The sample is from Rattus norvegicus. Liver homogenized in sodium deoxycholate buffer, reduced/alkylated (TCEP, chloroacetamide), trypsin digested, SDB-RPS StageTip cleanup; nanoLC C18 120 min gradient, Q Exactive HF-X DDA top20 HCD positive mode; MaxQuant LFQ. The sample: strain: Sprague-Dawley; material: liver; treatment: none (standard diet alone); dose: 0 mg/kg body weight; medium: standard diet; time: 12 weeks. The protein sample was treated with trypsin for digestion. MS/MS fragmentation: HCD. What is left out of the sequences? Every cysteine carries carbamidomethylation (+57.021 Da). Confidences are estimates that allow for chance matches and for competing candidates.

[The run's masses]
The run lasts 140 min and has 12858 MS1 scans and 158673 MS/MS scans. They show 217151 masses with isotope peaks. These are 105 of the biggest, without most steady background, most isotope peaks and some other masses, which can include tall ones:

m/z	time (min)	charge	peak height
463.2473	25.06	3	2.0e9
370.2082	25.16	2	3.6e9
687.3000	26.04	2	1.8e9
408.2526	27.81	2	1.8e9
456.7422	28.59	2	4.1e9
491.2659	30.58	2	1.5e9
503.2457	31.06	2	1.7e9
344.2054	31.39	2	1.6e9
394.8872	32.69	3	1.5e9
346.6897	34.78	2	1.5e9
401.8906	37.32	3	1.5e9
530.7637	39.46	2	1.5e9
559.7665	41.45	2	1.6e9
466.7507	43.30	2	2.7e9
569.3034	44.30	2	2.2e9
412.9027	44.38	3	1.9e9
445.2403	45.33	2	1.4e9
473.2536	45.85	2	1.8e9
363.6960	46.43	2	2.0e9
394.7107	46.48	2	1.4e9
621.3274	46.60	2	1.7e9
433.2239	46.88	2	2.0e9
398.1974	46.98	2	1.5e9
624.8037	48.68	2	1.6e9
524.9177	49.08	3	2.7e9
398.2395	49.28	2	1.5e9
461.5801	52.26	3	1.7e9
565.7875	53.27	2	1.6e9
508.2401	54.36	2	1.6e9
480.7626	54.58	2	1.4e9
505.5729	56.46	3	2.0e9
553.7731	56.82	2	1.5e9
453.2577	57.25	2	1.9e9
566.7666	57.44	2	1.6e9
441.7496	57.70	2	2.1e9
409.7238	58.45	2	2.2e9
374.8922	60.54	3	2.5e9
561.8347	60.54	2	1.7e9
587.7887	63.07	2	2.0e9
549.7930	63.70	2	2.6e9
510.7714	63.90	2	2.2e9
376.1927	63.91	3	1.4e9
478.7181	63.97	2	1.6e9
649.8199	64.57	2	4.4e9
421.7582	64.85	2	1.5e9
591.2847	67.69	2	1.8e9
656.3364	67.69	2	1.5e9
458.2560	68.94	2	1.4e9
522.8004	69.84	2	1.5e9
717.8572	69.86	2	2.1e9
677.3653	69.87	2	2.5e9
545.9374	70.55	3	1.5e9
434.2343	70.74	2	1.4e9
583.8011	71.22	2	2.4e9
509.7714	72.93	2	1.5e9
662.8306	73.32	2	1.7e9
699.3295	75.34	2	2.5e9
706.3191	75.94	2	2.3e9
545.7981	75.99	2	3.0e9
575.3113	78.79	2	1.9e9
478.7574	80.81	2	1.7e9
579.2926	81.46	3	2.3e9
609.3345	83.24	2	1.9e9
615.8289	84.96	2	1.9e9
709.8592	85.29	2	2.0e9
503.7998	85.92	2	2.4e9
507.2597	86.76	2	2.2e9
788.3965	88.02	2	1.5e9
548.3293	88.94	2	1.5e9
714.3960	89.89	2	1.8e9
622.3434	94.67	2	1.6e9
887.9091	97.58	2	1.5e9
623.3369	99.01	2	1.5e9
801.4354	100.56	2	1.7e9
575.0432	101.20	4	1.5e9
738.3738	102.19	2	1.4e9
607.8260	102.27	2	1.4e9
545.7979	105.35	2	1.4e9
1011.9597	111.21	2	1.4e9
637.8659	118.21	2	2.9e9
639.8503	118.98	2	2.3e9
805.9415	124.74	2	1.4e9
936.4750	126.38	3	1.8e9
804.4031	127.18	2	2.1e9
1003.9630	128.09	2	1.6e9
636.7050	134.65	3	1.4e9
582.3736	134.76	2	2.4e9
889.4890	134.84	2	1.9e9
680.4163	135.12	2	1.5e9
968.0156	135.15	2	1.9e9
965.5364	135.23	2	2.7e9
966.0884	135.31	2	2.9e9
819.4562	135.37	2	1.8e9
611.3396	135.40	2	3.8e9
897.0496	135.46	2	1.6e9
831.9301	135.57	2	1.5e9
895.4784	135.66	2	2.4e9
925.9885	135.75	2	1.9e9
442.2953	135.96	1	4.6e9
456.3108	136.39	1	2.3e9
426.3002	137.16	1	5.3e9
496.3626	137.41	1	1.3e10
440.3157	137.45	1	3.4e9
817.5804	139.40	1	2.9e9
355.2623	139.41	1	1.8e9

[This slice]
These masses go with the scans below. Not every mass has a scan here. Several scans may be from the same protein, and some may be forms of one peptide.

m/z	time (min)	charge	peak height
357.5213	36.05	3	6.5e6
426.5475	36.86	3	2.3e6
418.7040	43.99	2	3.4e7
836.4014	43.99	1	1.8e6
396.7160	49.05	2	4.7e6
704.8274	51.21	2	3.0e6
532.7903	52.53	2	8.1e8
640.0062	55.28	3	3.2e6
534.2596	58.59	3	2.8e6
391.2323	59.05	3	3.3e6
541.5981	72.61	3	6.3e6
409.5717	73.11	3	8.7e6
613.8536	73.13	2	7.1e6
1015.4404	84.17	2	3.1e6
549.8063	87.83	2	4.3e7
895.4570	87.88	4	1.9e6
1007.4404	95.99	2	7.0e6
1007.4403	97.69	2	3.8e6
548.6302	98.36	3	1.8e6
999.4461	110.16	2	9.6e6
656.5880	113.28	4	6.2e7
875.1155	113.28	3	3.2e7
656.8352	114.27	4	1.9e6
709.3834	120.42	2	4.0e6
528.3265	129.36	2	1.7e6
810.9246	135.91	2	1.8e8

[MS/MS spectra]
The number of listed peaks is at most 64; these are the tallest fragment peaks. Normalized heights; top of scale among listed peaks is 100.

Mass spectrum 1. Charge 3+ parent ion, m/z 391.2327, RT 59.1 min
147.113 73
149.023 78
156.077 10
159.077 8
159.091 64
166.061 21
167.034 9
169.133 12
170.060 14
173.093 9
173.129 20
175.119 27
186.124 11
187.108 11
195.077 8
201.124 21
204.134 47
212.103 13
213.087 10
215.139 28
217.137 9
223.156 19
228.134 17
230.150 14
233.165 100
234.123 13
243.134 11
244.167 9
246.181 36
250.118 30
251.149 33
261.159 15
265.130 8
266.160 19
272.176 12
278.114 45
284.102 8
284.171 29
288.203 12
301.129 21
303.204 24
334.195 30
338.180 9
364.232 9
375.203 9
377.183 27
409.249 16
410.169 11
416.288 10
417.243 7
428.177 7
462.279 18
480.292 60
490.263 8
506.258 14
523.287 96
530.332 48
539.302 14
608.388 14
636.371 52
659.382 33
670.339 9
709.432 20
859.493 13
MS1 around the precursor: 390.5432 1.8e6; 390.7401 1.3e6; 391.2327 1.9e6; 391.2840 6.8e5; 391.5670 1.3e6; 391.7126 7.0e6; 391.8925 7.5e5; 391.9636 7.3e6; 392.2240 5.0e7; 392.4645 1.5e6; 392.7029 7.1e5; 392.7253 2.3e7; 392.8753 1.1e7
Call: YHLKDVIVGK (0.90)
From: Vacuolar protein sorting-associated protein 26A (Vps26a, Q6AY86)
Interpreted peaks: 147.11 [y(1)], 186.12 [y(2)-H2O], 187.11 [y(2)-NH3], 204.13 [y(2)], 301.13 [b(2)], 303.20 [y(3)], 416.29 [y(4)]

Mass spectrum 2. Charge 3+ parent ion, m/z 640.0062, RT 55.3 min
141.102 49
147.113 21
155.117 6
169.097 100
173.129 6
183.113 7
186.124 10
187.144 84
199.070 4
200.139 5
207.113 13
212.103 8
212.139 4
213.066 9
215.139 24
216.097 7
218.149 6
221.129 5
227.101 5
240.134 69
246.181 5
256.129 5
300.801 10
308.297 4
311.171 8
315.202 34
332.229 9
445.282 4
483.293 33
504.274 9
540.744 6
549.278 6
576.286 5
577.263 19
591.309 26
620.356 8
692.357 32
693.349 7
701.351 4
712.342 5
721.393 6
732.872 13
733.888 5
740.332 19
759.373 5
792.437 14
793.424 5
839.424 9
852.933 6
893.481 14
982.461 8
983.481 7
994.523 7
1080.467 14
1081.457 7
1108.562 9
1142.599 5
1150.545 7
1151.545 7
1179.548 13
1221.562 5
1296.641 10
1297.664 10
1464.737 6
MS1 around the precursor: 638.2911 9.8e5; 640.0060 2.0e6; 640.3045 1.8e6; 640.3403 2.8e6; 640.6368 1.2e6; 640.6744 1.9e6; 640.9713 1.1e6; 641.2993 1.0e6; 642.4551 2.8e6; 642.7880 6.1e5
Call: TLPAAPASTNTTATHPAPAK (0.99)
From: Phosphatase and actin regulator 4 (Phactr4, A0A8I6AQY6)
Interpreted peaks: 147.11 [y(1)], 187.14 [a(2)], 200.14 [y(2)-H2O], 215.14 [b(2)], 218.15 [y(2)], 240.13 [internal PAA], 256.13 [internal PAS], 311.17 [internal AAPA], 315.20 [y(3)], 483.29 [y(5)], 620.36 [y(6)], 721.39 [y(7)], 732.87 [y(15)++], 792.44 [y(8)], 893.48 [y(9)], 994.52 [y(10)], 1108.56 [y(11)], 1296.64 [y(13)], 1464.74 [y(15)]

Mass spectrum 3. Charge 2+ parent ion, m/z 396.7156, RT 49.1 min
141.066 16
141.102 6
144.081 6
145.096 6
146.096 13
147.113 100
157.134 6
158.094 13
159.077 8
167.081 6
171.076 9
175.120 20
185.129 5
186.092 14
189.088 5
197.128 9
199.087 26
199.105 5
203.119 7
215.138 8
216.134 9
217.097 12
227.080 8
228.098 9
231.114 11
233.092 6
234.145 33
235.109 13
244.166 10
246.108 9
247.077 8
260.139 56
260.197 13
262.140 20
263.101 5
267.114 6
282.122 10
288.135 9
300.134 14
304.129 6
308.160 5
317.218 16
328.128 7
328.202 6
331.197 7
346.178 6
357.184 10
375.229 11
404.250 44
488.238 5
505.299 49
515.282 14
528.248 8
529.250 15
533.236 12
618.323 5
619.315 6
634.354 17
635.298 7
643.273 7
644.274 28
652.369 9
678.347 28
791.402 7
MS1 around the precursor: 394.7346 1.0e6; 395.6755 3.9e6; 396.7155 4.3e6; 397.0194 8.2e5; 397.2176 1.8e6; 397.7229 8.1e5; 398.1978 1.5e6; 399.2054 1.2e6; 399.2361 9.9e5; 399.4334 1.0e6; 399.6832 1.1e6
Call: GT[Dehydrated]FTSGLK (0.80)
From: Succinate--CoA ligase [ADP-forming] subunit beta, mitochondrial (Sucla2, F1LM47), if the peptide is right
Interpreted peaks: 141.07 [b(2)], 147.11 [y(1)], 228.10 [internal TSG-H2O], 246.11 [internal TSG], 260.14 [a(3)], 260.20 [y(2)], 288.14 [b(3)], 317.22 [y(3)], 404.25 [y(4)], 505.30 [y(5)], 533.24 [b(6)], 634.35 [y(6)-H2O], 652.37 [y(6)]

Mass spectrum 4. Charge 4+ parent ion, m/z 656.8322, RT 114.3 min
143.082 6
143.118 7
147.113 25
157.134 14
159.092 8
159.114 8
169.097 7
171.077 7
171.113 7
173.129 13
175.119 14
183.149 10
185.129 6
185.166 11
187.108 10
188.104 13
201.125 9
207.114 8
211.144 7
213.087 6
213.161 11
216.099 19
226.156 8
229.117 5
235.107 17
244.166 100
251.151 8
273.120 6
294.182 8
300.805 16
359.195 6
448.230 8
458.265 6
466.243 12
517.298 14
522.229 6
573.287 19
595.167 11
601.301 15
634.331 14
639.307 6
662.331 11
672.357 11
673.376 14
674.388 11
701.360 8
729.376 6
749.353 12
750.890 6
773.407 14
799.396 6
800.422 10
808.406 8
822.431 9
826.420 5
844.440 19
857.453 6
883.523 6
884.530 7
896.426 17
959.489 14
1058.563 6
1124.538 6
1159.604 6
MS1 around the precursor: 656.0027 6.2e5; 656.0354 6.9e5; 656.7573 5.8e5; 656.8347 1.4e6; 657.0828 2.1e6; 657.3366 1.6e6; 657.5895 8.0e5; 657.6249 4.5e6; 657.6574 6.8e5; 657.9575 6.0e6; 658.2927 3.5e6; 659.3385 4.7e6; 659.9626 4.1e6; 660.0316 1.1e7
Call: LHGGTPAN[Deamidated]FLDVGGGATVHQVTEAFK (0.98)
From: Succinate--CoA ligase [ADP-forming] subunit beta, mitochondrial (Sucla2, F1LM47)
Interpreted peaks: 147.11 [y(1)], 216.10 [internal GGT], 251.15 [b(2)], 294.18 [y(2)], 448.23 [b(5)-H2O], 466.24 [b(5)], 634.33 [b(7)], 701.36 [y(14)++], 749.35 [b(8)], 750.89 [y(15)++], 799.40 [y(16)-H2O++], 808.41 [y(16)++], 822.43 [y(7)], 896.43 [b(9)], 959.49 [y(8)], 1058.56 [y(9)], 1124.54 [b(11)], 1159.60 [y(10)]

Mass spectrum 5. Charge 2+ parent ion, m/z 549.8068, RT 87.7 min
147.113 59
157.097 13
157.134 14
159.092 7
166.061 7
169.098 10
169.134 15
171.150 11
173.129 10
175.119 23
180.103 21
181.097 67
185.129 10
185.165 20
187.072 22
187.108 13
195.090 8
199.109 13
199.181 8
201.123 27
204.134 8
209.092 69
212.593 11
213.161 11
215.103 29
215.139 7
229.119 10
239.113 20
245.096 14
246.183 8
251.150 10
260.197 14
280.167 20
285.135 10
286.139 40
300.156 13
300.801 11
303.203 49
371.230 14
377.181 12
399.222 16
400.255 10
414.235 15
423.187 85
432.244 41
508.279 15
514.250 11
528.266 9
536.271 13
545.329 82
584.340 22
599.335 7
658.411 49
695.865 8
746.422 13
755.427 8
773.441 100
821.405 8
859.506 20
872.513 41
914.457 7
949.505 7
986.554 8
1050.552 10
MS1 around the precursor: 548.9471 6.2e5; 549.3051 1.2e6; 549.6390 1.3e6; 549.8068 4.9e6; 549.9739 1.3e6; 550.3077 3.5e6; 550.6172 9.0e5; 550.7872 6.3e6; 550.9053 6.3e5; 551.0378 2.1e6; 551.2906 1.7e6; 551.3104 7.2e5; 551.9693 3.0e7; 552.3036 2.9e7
Call: EPVDIIEGVK (0.99)
From: Succinate--CoA ligase [ADP-forming] subunit beta, mitochondrial (Sucla2, F1LM47)
Interpreted peaks: 147.11 [y(1)], 157.10 [internal GV], 187.07 [internal EG], 187.11 [internal VD-CO], 199.11 [a(2)], 201.12 [internal DI-CO], 209.09 [b(2)-H2O], 215.10 [internal VD], 229.12 [internal DI], 246.18 [y(2)], 286.14 [internal EGV], 300.16 [internal IEG], 303.20 [y(3)], 399.22 [internal IEGV], 414.24 [y(4)-H2O], 423.19 [b(4)-H2O], 432.24 [y(4)], 536.27 [b(5)-H2O], 545.33 [y(5)], 658.41 [y(6)], 755.43 [y(7)-H2O], 773.44 [y(7)], 872.51 [y(8)]

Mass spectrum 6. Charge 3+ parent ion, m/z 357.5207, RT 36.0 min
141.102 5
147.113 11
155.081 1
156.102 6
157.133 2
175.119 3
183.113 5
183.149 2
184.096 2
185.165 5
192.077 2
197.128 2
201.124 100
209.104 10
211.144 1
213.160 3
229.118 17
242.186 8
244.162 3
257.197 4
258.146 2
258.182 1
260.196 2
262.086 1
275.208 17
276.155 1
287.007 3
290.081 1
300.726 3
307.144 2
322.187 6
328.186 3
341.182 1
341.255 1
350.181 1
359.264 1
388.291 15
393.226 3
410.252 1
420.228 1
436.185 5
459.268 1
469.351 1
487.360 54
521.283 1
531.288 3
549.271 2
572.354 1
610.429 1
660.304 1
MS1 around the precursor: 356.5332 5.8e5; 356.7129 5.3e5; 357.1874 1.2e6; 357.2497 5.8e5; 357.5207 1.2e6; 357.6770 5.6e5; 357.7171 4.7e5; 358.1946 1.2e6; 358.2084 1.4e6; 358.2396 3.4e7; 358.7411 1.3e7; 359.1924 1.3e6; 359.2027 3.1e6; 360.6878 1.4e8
Call: no confident match
Some peaks fit a peptide that may have been co-isolated: AHIAQLCEK [z=3] - 147.11 [y(1)], 209.10 [b(2)], 276.16 [y(2)], 322.19 [b(3)], 393.23 [b(4)], 436.19 [y(3)], 521.28 [b(5)], 549.27 [y(4)]

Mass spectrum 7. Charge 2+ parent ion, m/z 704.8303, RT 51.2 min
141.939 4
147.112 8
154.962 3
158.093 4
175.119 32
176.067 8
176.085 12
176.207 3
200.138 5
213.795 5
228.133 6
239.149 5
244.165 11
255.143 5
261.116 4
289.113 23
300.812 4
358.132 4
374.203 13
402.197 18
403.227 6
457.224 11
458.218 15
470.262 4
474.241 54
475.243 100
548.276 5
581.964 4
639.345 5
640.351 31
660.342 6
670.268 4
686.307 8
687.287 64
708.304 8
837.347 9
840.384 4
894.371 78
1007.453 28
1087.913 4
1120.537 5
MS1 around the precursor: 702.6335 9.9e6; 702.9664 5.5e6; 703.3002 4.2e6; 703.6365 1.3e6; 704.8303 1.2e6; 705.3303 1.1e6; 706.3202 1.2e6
Call: SSNLLGECSSAQR (0.99)
From: Nuclear pore membrane glycoprotein 210 (Nup210, P11654)
Interpreted peaks: 158.09 [y(1)-NH3], 175.12 [y(1)], 261.12 [a(3)], 289.11 [b(3)], 374.20 [a(4)], 402.20 [b(4)], 548.28 [y(5)], 708.30 [y(6)], 837.35 [y(7)], 894.37 [y(8)], 1007.45 [y(9)], 1120.54 [y(10)]

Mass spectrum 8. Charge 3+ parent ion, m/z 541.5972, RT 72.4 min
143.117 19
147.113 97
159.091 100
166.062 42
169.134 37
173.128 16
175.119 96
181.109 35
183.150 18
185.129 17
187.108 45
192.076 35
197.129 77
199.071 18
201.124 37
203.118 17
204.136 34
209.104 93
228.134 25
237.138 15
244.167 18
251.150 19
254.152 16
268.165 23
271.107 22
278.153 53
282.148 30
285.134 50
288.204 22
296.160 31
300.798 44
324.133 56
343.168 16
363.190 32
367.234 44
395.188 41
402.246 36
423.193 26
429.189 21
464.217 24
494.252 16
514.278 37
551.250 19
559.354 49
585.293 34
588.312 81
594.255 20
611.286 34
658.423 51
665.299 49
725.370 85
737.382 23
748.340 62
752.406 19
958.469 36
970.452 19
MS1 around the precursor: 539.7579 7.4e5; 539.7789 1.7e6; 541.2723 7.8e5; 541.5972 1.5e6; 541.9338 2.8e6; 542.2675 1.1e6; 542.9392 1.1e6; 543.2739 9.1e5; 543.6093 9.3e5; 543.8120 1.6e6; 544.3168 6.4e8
Call: AHDVQNPLHFGEMK (0.99)
From: Nuclear pore membrane glycoprotein 210 (Nup210, P11654)
Interpreted peaks: 147.11 [y(1)], 181.11 [a(2)], 209.10 [b(2)], 278.15 [y(2)], 324.13 [b(3)], 423.19 [b(4)], 464.22 [y(4)], 551.25 [b(5)], 594.26 [y(5)-NH3], 611.29 [y(5)], 665.30 [b(6)], 748.34 [y(6)], 958.47 [y(8)]

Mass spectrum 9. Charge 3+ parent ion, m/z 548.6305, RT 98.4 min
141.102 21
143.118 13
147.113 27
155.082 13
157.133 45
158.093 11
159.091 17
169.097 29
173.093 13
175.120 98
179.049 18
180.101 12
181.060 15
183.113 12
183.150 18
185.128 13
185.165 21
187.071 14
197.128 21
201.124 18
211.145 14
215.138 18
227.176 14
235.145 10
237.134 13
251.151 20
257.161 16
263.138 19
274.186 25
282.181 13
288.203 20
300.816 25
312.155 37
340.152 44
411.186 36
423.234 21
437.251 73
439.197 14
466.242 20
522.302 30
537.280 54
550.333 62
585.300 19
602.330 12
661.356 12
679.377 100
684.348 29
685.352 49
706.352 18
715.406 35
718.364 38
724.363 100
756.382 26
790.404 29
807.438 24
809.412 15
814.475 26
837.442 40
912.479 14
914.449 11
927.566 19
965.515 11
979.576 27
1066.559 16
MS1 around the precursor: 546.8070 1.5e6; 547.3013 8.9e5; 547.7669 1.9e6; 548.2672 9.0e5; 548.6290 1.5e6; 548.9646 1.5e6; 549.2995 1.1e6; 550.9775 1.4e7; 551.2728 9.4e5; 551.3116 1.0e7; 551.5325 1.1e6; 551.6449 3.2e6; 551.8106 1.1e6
Call: ATIHVSDIQELYVR (0.99)
From: Nuclear pore membrane glycoprotein 210 (Nup210, P11654)
Interpreted peaks: 155.08 [b(2)-H2O], 158.09 [y(1)-NH3], 173.09 [b(2)], 175.12 [y(1)], 197.13 [internal TI-H2O], 215.14 [internal TI], 235.15 [internal YV-CO], 237.13 [internal HV], 251.15 [internal IH], 257.16 [y(2)-NH3], 263.14 [internal YV], 274.19 [y(2)], 423.23 [b(4)], 437.25 [y(3)], 522.30 [b(5)], 550.33 [y(4)], 602.33 [y(10)-H2O++], 661.36 [y(5)-H2O], 679.38 [y(5)], 706.35 [b(7)-H2O], 724.36 [b(7)], 790.40 [y(6)-NH3], 807.44 [y(6)], 837.44 [b(8)], 965.52 [b(9)]

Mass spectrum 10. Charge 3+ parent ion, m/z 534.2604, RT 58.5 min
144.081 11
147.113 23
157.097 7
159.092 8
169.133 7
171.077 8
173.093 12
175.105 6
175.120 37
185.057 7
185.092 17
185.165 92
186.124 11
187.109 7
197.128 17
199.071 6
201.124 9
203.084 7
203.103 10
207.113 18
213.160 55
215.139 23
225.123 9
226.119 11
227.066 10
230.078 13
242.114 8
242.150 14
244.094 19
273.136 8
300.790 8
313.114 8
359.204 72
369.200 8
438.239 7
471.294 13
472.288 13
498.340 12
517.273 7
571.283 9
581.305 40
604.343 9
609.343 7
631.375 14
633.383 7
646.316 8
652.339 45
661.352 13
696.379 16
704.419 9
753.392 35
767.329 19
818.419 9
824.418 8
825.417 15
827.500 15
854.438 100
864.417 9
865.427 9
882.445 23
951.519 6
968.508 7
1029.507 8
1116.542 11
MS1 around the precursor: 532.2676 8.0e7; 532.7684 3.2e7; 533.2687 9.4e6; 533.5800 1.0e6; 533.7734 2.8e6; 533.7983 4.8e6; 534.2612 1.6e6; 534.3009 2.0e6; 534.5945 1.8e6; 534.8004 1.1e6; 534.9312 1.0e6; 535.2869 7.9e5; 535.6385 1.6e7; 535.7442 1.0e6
Call: IQDQSFGESHIPSR (0.99)
From: Phosphatase and actin regulator 4 (Phactr4, A0A8I6AQY6)
Interpreted peaks: 175.12 [y(1)], 225.12 [b(2)-NH3], 242.15 [b(2)], 359.20 [y(3)], 472.29 [y(4)], 609.34 [y(5)], 696.38 [y(6)], 825.42 [y(7)], 865.43 [y(8)-NH3], 882.45 [y(8)], 1029.51 [y(9)], 1116.54 [y(10)]

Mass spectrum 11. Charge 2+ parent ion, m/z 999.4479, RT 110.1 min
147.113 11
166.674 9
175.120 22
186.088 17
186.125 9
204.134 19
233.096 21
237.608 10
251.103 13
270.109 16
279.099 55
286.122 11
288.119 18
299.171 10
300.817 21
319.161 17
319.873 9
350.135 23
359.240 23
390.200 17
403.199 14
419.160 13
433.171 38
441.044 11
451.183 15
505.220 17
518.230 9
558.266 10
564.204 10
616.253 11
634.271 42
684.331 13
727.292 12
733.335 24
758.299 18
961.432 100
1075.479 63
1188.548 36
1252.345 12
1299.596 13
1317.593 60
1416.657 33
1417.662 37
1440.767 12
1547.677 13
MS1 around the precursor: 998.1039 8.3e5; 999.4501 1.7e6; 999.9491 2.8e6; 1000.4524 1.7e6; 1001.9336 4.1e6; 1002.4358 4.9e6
Call: YDATMVEINPMVEDADGK (0.99)
From: Succinate--CoA ligase [ADP-forming] subunit beta, mitochondrial (Sucla2, F1LM47)
Interpreted peaks: 147.11 [y(1)], 186.13 [y(2)-H2O], 204.13 [y(2)], 233.10 [internal TM], 251.10 [a(2)], 270.11 [internal DAT-H2O], 279.10 [b(2)], 288.12 [internal DAT], 319.16 [y(3)], 350.14 [b(3)], 390.20 [y(4)], 403.20 [internal ATMV], 419.16 [internal DATM], 433.17 [b(4)-H2O], 451.18 [b(4)], 505.22 [y(5)], 564.20 [b(5)-H2O], 616.25 [y(6)-H2O], 634.27 [y(6)], 733.34 [y(7)], 961.43 [y(9)], 1075.48 [y(10)], 1188.55 [y(11)], 1299.60 [y(12)-H2O], 1317.59 [y(12)], 1416.66 [y(13)], 1417.66 [y(13) 13C]

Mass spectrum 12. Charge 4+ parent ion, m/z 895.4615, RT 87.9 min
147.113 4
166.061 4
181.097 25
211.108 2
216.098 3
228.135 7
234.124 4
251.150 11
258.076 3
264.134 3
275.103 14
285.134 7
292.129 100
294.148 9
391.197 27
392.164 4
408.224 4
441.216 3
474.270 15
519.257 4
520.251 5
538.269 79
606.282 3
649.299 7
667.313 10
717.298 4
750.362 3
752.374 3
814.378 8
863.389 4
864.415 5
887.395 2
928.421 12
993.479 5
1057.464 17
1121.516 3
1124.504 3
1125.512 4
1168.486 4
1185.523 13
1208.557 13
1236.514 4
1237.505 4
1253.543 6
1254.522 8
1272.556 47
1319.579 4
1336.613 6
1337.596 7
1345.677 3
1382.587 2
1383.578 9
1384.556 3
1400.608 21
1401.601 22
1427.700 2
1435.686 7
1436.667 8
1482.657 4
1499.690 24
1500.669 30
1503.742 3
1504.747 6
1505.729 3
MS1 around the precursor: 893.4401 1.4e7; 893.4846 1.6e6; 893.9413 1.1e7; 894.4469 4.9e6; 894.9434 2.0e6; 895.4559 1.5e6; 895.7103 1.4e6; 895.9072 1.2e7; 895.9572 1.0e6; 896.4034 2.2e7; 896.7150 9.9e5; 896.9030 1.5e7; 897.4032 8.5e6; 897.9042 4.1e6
Call: LHGLQTVSVHEASGTTAISATATGYQQSHLSAAGVK (0.60)
From: Nuclear pore membrane glycoprotein 210 (Nup210, P11654), if the peptide is right
Interpreted peaks: 147.11 [y(1)], 251.15 [b(2)], 1345.68 [y(13)]

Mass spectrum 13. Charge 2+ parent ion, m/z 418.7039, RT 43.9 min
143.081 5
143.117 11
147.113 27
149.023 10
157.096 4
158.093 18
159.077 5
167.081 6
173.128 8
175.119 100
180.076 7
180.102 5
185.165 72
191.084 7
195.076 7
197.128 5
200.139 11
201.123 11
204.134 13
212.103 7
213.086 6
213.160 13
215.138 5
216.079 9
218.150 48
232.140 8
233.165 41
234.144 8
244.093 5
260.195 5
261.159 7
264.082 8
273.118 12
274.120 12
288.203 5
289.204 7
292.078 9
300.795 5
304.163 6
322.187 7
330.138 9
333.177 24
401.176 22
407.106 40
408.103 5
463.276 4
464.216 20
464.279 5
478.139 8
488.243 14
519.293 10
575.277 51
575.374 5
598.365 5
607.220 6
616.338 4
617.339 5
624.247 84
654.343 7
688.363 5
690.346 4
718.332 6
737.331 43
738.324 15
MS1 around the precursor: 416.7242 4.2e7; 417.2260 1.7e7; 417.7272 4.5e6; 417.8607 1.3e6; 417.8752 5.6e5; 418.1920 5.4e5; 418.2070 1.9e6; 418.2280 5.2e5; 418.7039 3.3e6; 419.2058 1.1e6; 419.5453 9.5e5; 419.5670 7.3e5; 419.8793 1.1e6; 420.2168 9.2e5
Call: VLCMDAK (0.99)
From: Succinate--CoA ligase [ADP-forming] subunit beta, mitochondrial (Sucla2, F1LM47)
Interpreted peaks: 147.11 [y(1)], 185.17 [a(2)], 200.14 [y(2)-H2O], 201.12 [y(2)-NH3], 213.16 [b(2)], 218.15 [y(2)], 333.18 [y(3)], 407.11 [internal CMD], 464.22 [y(4)], 478.14 [internal CMDA], 607.22 [y(5)-NH3], 624.25 [y(5)], 737.33 [y(6)]

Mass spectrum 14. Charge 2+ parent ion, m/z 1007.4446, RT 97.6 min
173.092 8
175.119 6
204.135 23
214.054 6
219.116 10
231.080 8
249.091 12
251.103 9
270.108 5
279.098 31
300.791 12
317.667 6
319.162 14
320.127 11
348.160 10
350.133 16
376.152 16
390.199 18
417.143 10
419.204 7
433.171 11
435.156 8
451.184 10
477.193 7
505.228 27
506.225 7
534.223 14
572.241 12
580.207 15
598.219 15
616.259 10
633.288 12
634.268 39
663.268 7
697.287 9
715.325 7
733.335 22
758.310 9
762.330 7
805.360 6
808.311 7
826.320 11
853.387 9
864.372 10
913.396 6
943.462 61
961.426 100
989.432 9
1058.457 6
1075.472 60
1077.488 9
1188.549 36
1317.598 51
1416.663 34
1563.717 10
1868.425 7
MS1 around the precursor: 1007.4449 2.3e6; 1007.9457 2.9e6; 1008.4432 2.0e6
Against scan 11, the neutral mass is about 15.99 Da heavier. Shared peaks include that scan's y(5), y(6), y(7), y(9), y(10), y(11), y(12) and y(13).
Call: YDATM[Oxidation]VEINPMVEDADGK (0.99)
From: Succinate--CoA ligase [ADP-forming] subunit beta, mitochondrial (Sucla2, F1LM47)
Interpreted peaks: 173.09 [internal AT], 204.14 [y(2)], 231.08 [internal TM[Oxidation]-H2O], 249.09 [internal TM[Oxidation]], 251.10 [a(2)], 279.10 [b(2)], 319.16 [y(3)], 320.13 [internal ATM[Oxidation]], 348.16 [internal TM[Oxidation]V], 350.13 [b(3)], 376.15 [internal M[Oxidation]VE], 390.20 [y(4)], 433.17 [b(4)-H2O], 435.16 [internal DATM[Oxidation]], 451.18 [b(4)], 505.23 [y(5)], 534.22 [b(5)-CH4SO], 572.24 [internal PMVED], 580.21 [b(5)-H2O], 598.22 [b(5)], 616.26 [y(6)-H2O], 633.29 [b(6)-CH4SO], 634.27 [y(6)], 697.29 [b(6)], 715.33 [y(7)-H2O], 733.34 [y(7)], 762.33 [b(7)-CH4SO], 808.31 [b(7)-H2O], 826.32 [b(7)], 864.37 [y(8)], 961.43 [y(9)], 1058.46 [y(10)-NH3], 1075.47 [y(10)], 1188.55 [y(11)], 1317.60 [y(12)], 1416.66 [y(13)], 1563.72 [y(14)]

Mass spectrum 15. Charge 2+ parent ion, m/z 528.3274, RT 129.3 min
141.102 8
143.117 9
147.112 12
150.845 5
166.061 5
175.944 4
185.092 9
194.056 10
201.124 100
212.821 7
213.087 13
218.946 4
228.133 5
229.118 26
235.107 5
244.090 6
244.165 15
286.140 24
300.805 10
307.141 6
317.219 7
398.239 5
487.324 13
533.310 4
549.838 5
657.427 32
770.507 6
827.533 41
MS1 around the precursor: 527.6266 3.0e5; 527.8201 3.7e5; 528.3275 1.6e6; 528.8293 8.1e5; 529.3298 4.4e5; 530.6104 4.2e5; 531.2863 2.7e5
Call: DLGLGLGLGLK (0.99)
From: RNA-binding protein 42 (Rbm42, Q6AXT7)
Interpreted peaks: 147.11 [y(1)], 201.12 [a(2)], 228.13 [internal GLG], 229.12 [b(2)], 244.17 [y(5)++], 286.14 [b(3)], 317.22 [y(3)], 487.32 [y(5)], 657.43 [y(7)], 770.51 [y(8)], 827.53 [y(9)]

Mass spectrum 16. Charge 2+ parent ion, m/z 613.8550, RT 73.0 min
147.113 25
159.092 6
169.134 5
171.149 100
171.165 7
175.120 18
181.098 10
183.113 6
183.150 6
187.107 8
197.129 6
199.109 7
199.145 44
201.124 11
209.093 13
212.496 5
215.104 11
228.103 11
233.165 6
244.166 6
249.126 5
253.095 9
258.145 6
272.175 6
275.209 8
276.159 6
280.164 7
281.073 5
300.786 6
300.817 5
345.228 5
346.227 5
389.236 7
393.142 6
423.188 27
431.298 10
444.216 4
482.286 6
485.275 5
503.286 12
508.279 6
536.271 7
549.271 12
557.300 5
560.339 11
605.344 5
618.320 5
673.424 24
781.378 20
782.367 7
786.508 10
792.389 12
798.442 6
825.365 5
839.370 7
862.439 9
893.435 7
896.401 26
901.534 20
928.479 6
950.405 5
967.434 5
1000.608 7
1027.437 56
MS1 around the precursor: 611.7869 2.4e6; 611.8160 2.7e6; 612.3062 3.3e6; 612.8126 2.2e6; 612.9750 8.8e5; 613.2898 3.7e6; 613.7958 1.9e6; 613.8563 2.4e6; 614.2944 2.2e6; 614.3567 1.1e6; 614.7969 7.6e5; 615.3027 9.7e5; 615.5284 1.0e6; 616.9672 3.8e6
Relative to scan 5, the neutral mass is about 128.10 Da heavier. Recurring here: scan 5's y(1). Moved by the same mass: scan 5's y(3) to 431.30 (y(4) here), y(4) to 560.34 (y(5) here), y(5) to 673.42 (y(6) here), y(6) to 786.51 (y(7) here), y(7) to 901.53 (y(8) here).
Call: EPVDIIEGVKK (0.99)
From: Succinate--CoA ligase [ADP-forming] subunit beta, mitochondrial (Sucla2, F1LM47)
Interpreted peaks: 147.11 [y(1)], 199.11 [a(2)], 209.09 [b(2)-H2O], 275.21 [y(2)], 423.19 [b(4)-H2O], 431.30 [y(4)], 536.27 [b(5)-H2O], 560.34 [y(5)], 605.34 [parent-NH3++], 673.42 [y(6)], 786.51 [y(7)], 901.53 [y(8)], 1000.61 [y(9)]

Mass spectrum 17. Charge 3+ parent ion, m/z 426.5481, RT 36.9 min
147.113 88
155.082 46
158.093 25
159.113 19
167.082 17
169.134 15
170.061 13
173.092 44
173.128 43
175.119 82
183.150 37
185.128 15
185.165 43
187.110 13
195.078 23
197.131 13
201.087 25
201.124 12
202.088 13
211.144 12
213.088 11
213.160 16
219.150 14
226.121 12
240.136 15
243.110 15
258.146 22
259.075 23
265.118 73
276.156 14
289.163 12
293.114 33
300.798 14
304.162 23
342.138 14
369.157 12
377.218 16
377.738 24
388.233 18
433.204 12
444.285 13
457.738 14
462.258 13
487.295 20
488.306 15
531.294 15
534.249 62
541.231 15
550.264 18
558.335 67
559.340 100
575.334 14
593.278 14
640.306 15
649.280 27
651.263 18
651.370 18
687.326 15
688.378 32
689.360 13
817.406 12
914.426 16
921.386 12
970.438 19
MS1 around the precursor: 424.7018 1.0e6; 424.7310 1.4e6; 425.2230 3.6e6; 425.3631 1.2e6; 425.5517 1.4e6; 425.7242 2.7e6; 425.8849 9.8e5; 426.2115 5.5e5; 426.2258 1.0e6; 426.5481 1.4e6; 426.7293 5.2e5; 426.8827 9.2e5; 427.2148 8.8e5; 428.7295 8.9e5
Call: LPPGPEHCSGVK (0.90)
From: Nuclear pore membrane glycoprotein 210 (Nup210, P11654)
Interpreted peaks: 147.11 [y(1)], 183.15 [a(2)], 187.11 [y(4)-NH3++], 211.14 [b(2)], 534.25 [y(10)++], 550.26 [y(5)], 687.33 [y(6)], 970.44 [y(9)]

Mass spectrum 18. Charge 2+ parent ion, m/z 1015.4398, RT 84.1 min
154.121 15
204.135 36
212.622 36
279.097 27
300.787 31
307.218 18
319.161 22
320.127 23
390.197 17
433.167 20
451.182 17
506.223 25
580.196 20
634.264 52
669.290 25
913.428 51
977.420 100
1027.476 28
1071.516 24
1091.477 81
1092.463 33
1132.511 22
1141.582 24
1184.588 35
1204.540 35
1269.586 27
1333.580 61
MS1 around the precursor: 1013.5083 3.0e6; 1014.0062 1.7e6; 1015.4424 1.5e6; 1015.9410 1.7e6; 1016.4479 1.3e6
Compared with scan 14, the neutral mass is about 15.99 Da heavier. Shared peaks include that scan's b(2), b(4), y(2), y(3), y(4) and y(6). Moved by the same mass: scan 14's y(9) to 977.42, y(10) to 1091.48, y(11) to 1204.54, y(12) to 1333.58.
Call: YDATM[Oxidation]VEINPM[Oxidation]VEDADGK (0.99)
From: Succinate--CoA ligase [ADP-forming] subunit beta, mitochondrial (Sucla2, F1LM47)
Interpreted peaks: 204.14 [y(2)], 279.10 [b(2)], 319.16 [y(3)], 320.13 [internal ATM[Oxidation]], 390.20 [y(4)], 433.17 [b(4)-H2O], 451.18 [b(4)], 580.20 [b(5)-H2O], 634.26 [y(6)], 913.43 [y(9)-CH4SO], 977.42 [y(9)], 1091.48 [y(10)], 1132.51 [b(10)-H2O], 1204.54 [y(11)], 1269.59 [y(12)-CH4SO], 1333.58 [y(12)]

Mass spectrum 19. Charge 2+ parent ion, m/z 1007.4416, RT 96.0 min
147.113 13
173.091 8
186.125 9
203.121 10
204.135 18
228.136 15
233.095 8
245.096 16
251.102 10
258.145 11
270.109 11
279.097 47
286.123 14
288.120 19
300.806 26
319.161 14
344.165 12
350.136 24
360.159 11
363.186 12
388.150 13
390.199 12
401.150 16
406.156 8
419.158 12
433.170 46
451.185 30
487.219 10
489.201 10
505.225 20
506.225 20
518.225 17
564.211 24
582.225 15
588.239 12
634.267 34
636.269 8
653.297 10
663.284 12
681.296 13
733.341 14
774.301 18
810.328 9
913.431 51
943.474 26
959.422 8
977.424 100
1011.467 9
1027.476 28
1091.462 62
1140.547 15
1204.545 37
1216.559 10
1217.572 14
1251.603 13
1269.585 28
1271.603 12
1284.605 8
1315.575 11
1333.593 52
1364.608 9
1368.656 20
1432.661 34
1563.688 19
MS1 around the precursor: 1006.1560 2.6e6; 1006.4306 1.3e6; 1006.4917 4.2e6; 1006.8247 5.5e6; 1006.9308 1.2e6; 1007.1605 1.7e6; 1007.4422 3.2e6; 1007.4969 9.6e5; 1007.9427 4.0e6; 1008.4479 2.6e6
Same precursor as scan 14, but 2 min earlier. A modification may sit on another residue here, which would move the fragments between the two sites. Shared peaks include that scan's b(4), y(2), y(3), y(4), y(5), y(6), y(7) and y(14).
Call: YDATMVEINPM[Oxidation]VEDADGK (0.99)
From: Succinate--CoA ligase [ADP-forming] subunit beta, mitochondrial (Sucla2, F1LM47)
Interpreted peaks: 147.11 [y(1)], 173.09 [internal AT], 186.13 [y(2)-H2O], 204.14 [y(2)], 228.14 [internal IN], 233.10 [internal TM], 245.10 [internal PM[Oxidation]], 251.10 [a(2)], 270.11 [internal DAT-H2O], 279.10 [b(2)], 288.12 [internal DAT], 319.16 [y(3)], 344.17 [internal PM[Oxidation]V], 350.14 [b(3)], 360.16 [internal MVE], 390.20 [y(4)], 419.16 [internal DATM], 433.17 [b(4)-H2O], 451.19 [b(4)], 487.22 [y(5)-H2O], 505.23 [y(5)], 564.21 [b(5)-H2O], 582.23 [b(5)], 634.27 [y(6)], 653.30 [a(6)], 663.28 [b(6)-H2O], 681.30 [b(6)], 733.34 [y(7)], 810.33 [b(7)], 913.43 [y(9)-CH4SO], 959.42 [y(9)-H2O], 977.42 [y(9)], 1027.48 [y(10)-CH4SO], 1091.46 [y(10)], 1140.55 [y(11)-CH4SO], 1204.55 [y(11)], 1315.58 [y(12)-H2O], 1333.59 [y(12)], 1368.66 [y(13)-CH4SO], 1432.66 [y(13)], 1563.69 [y(14)]

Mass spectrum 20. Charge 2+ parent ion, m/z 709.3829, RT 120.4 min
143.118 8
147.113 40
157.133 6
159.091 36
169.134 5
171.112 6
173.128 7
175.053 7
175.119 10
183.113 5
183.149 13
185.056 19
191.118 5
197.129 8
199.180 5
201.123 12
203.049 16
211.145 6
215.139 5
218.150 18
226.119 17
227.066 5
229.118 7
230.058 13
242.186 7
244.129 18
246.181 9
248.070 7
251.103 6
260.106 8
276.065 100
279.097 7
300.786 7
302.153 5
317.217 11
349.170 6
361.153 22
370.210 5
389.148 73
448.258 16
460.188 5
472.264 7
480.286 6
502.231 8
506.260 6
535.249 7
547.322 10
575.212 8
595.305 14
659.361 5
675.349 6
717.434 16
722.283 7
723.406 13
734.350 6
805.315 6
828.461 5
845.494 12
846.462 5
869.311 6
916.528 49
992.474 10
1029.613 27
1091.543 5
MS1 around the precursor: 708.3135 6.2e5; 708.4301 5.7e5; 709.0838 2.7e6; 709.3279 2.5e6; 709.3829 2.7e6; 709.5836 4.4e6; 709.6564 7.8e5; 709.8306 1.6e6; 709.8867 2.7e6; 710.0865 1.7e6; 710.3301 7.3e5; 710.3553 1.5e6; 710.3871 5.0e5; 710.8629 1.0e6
Call: CDIIAQGIVMAVK (0.99)
From: Succinate--CoA ligase [ADP-forming] subunit beta, mitochondrial (Sucla2, F1LM47)
Interpreted peaks: 143.12 [internal GI-CO], 147.11 [y(1)], 171.11 [internal GI], 201.12 [internal DI-CO], 229.12 [internal DI], 246.18 [y(2)], 248.07 [a(2)], 276.07 [b(2)], 302.15 [internal VMA], 317.22 [y(3)], 361.15 [a(3)], 370.21 [internal IAQG], 389.15 [b(3)], 448.26 [y(4)], 502.23 [b(4)], 547.32 [y(5)], 717.43 [y(7)], 828.46 [y(8)-NH3], 845.49 [y(8)], 916.53 [y(9)], 1029.61 [y(10)]

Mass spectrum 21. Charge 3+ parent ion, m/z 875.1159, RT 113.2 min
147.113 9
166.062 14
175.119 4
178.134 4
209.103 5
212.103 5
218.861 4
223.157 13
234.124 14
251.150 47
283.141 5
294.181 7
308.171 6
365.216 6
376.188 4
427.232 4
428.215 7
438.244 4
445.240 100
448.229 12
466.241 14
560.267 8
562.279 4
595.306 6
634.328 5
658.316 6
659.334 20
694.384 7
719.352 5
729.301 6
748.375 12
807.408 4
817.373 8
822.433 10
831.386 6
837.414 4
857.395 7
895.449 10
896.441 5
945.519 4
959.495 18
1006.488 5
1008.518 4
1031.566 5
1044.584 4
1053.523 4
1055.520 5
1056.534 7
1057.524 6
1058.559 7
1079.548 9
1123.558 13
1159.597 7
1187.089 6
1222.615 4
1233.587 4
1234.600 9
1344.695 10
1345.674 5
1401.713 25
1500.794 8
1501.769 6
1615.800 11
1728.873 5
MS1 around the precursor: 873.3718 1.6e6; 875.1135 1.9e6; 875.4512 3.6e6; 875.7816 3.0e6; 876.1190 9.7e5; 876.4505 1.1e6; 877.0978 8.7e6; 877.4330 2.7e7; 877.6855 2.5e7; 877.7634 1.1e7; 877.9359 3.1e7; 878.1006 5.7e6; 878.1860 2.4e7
Relative to scan 4, the neutral mass is about 0.97 Da lighter. Recurring here: that scan's b(5), b(7), y(1), y(2), y(7), y(8), y(9) and y(10). Moved by the same mass: that scan's b(8) to 748.38, b(9) to 895.45, b(11) to 1123.56.
Call: LHGGTPANFLDVGGGATVHQVTEAFK (0.99)
From: Succinate--CoA ligase [ADP-forming] subunit beta, mitochondrial (Sucla2, F1LM47)
Interpreted peaks: 147.11 [y(1)], 223.16 [a(2)], 251.15 [b(2)], 283.14 [internal PAN], 294.18 [y(2)], 308.17 [b(3)], 365.22 [y(3)], 376.19 [internal FLD], 438.24 [a(5)], 448.23 [b(9)++], 466.24 [b(5)], 562.28 [b(11)++], 595.31 [y(5)], 634.33 [b(7)], 658.32 [internal PANFLD], 694.38 [y(6)], 748.38 [b(8)], 822.43 [y(7)], 837.41 [y(25)+++], 895.45 [b(9)], 959.50 [y(8)], 1006.49 [b(21)-NH3++], 1008.52 [b(10)], 1056.53 [b(22)-H2O++], 1058.56 [y(9)], 1079.55 [y(21)++], 1123.56 [b(11)], 1159.60 [y(10)], 1187.09 [y(24)++], 1222.62 [b(12)], 1344.70 [y(13)], 1401.71 [y(14)], 1500.79 [y(15)], 1615.80 [y(16)], 1728.87 [y(17)]

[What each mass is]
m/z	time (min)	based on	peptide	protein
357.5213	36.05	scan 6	unlabelled	-
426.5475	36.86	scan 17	LPPGPEHCSGVK	Nup210
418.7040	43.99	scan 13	VLCMDAK	Sucla2
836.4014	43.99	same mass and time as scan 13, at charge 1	VLCMDAK	Sucla2
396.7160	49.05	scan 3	GT[Dehydrated]FTSGLK (uncertain)	Sucla2, if the peptide is right
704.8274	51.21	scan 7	SSNLLGECSSAQR	Nup210
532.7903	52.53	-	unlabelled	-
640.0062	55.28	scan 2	TLPAAPASTNTTATHPAPAK	Phactr4
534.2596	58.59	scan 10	IQDQSFGESHIPSR	Phactr4
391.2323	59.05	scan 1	YHLKDVIVGK	Vps26a
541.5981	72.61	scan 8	AHDVQNPLHFGEMK	Nup210
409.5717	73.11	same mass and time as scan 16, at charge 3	EPVDIIEGVKK	Sucla2
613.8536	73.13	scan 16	EPVDIIEGVKK	Sucla2
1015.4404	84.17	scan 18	YDATM[Oxidation]VEINPM[Oxidation]VEDADGK	Sucla2
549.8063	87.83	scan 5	EPVDIIEGVK	Sucla2
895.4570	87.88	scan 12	LHGLQTVSVHEASGTTAISATATGYQQSHLSAAGVK (uncertain)	Nup210, if the peptide is right
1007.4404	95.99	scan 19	YDATMVEINPM[Oxidation]VEDADGK	Sucla2
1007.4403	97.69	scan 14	YDATM[Oxidation]VEINPMVEDADGK	Sucla2
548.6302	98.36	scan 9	ATIHVSDIQELYVR	Nup210
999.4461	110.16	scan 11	YDATMVEINPMVEDADGK	Sucla2
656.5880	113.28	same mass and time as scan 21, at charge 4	LHGGTPANFLDVGGGATVHQVTEAFK	Sucla2
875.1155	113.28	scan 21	LHGGTPANFLDVGGGATVHQVTEAFK	Sucla2
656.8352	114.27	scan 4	LHGGTPAN[Deamidated]FLDVGGGATVHQVTEAFK	Sucla2
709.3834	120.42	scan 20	CDIIAQGIVMAVK	Sucla2
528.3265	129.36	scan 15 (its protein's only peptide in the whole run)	DLGLGLGLGLK	Rbm42 (rests on one peptide)
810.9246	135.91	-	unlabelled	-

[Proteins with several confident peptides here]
- Scans 2 and 10: 2 peptides of Phosphatase and actin regulator 4 (Phactr4, A0A8I6AQY6). These scans cover residues 262-281 and 422-435 of its 725 residues.
- Scans 4, 5, 11, 13, 14, 16, 18, 19, 20 and 21: 6 peptides of Succinate--CoA ligase [ADP-forming] subunit beta, mitochondrial (Sucla2, F1LM47). These scans cover residues 191-201, 235-259, 322-347 and 369-381 of its 448 residues. Scan 3 may belong here too.
- Scans 7, 8, 9 and 17: 4 peptides of Nuclear pore membrane glycoprotein 210 (Nup210, P11654). These scans cover residues 516-529, 598-609, 971-984 and 1585-1597 of its 1886 residues. Scan 12 may belong here too.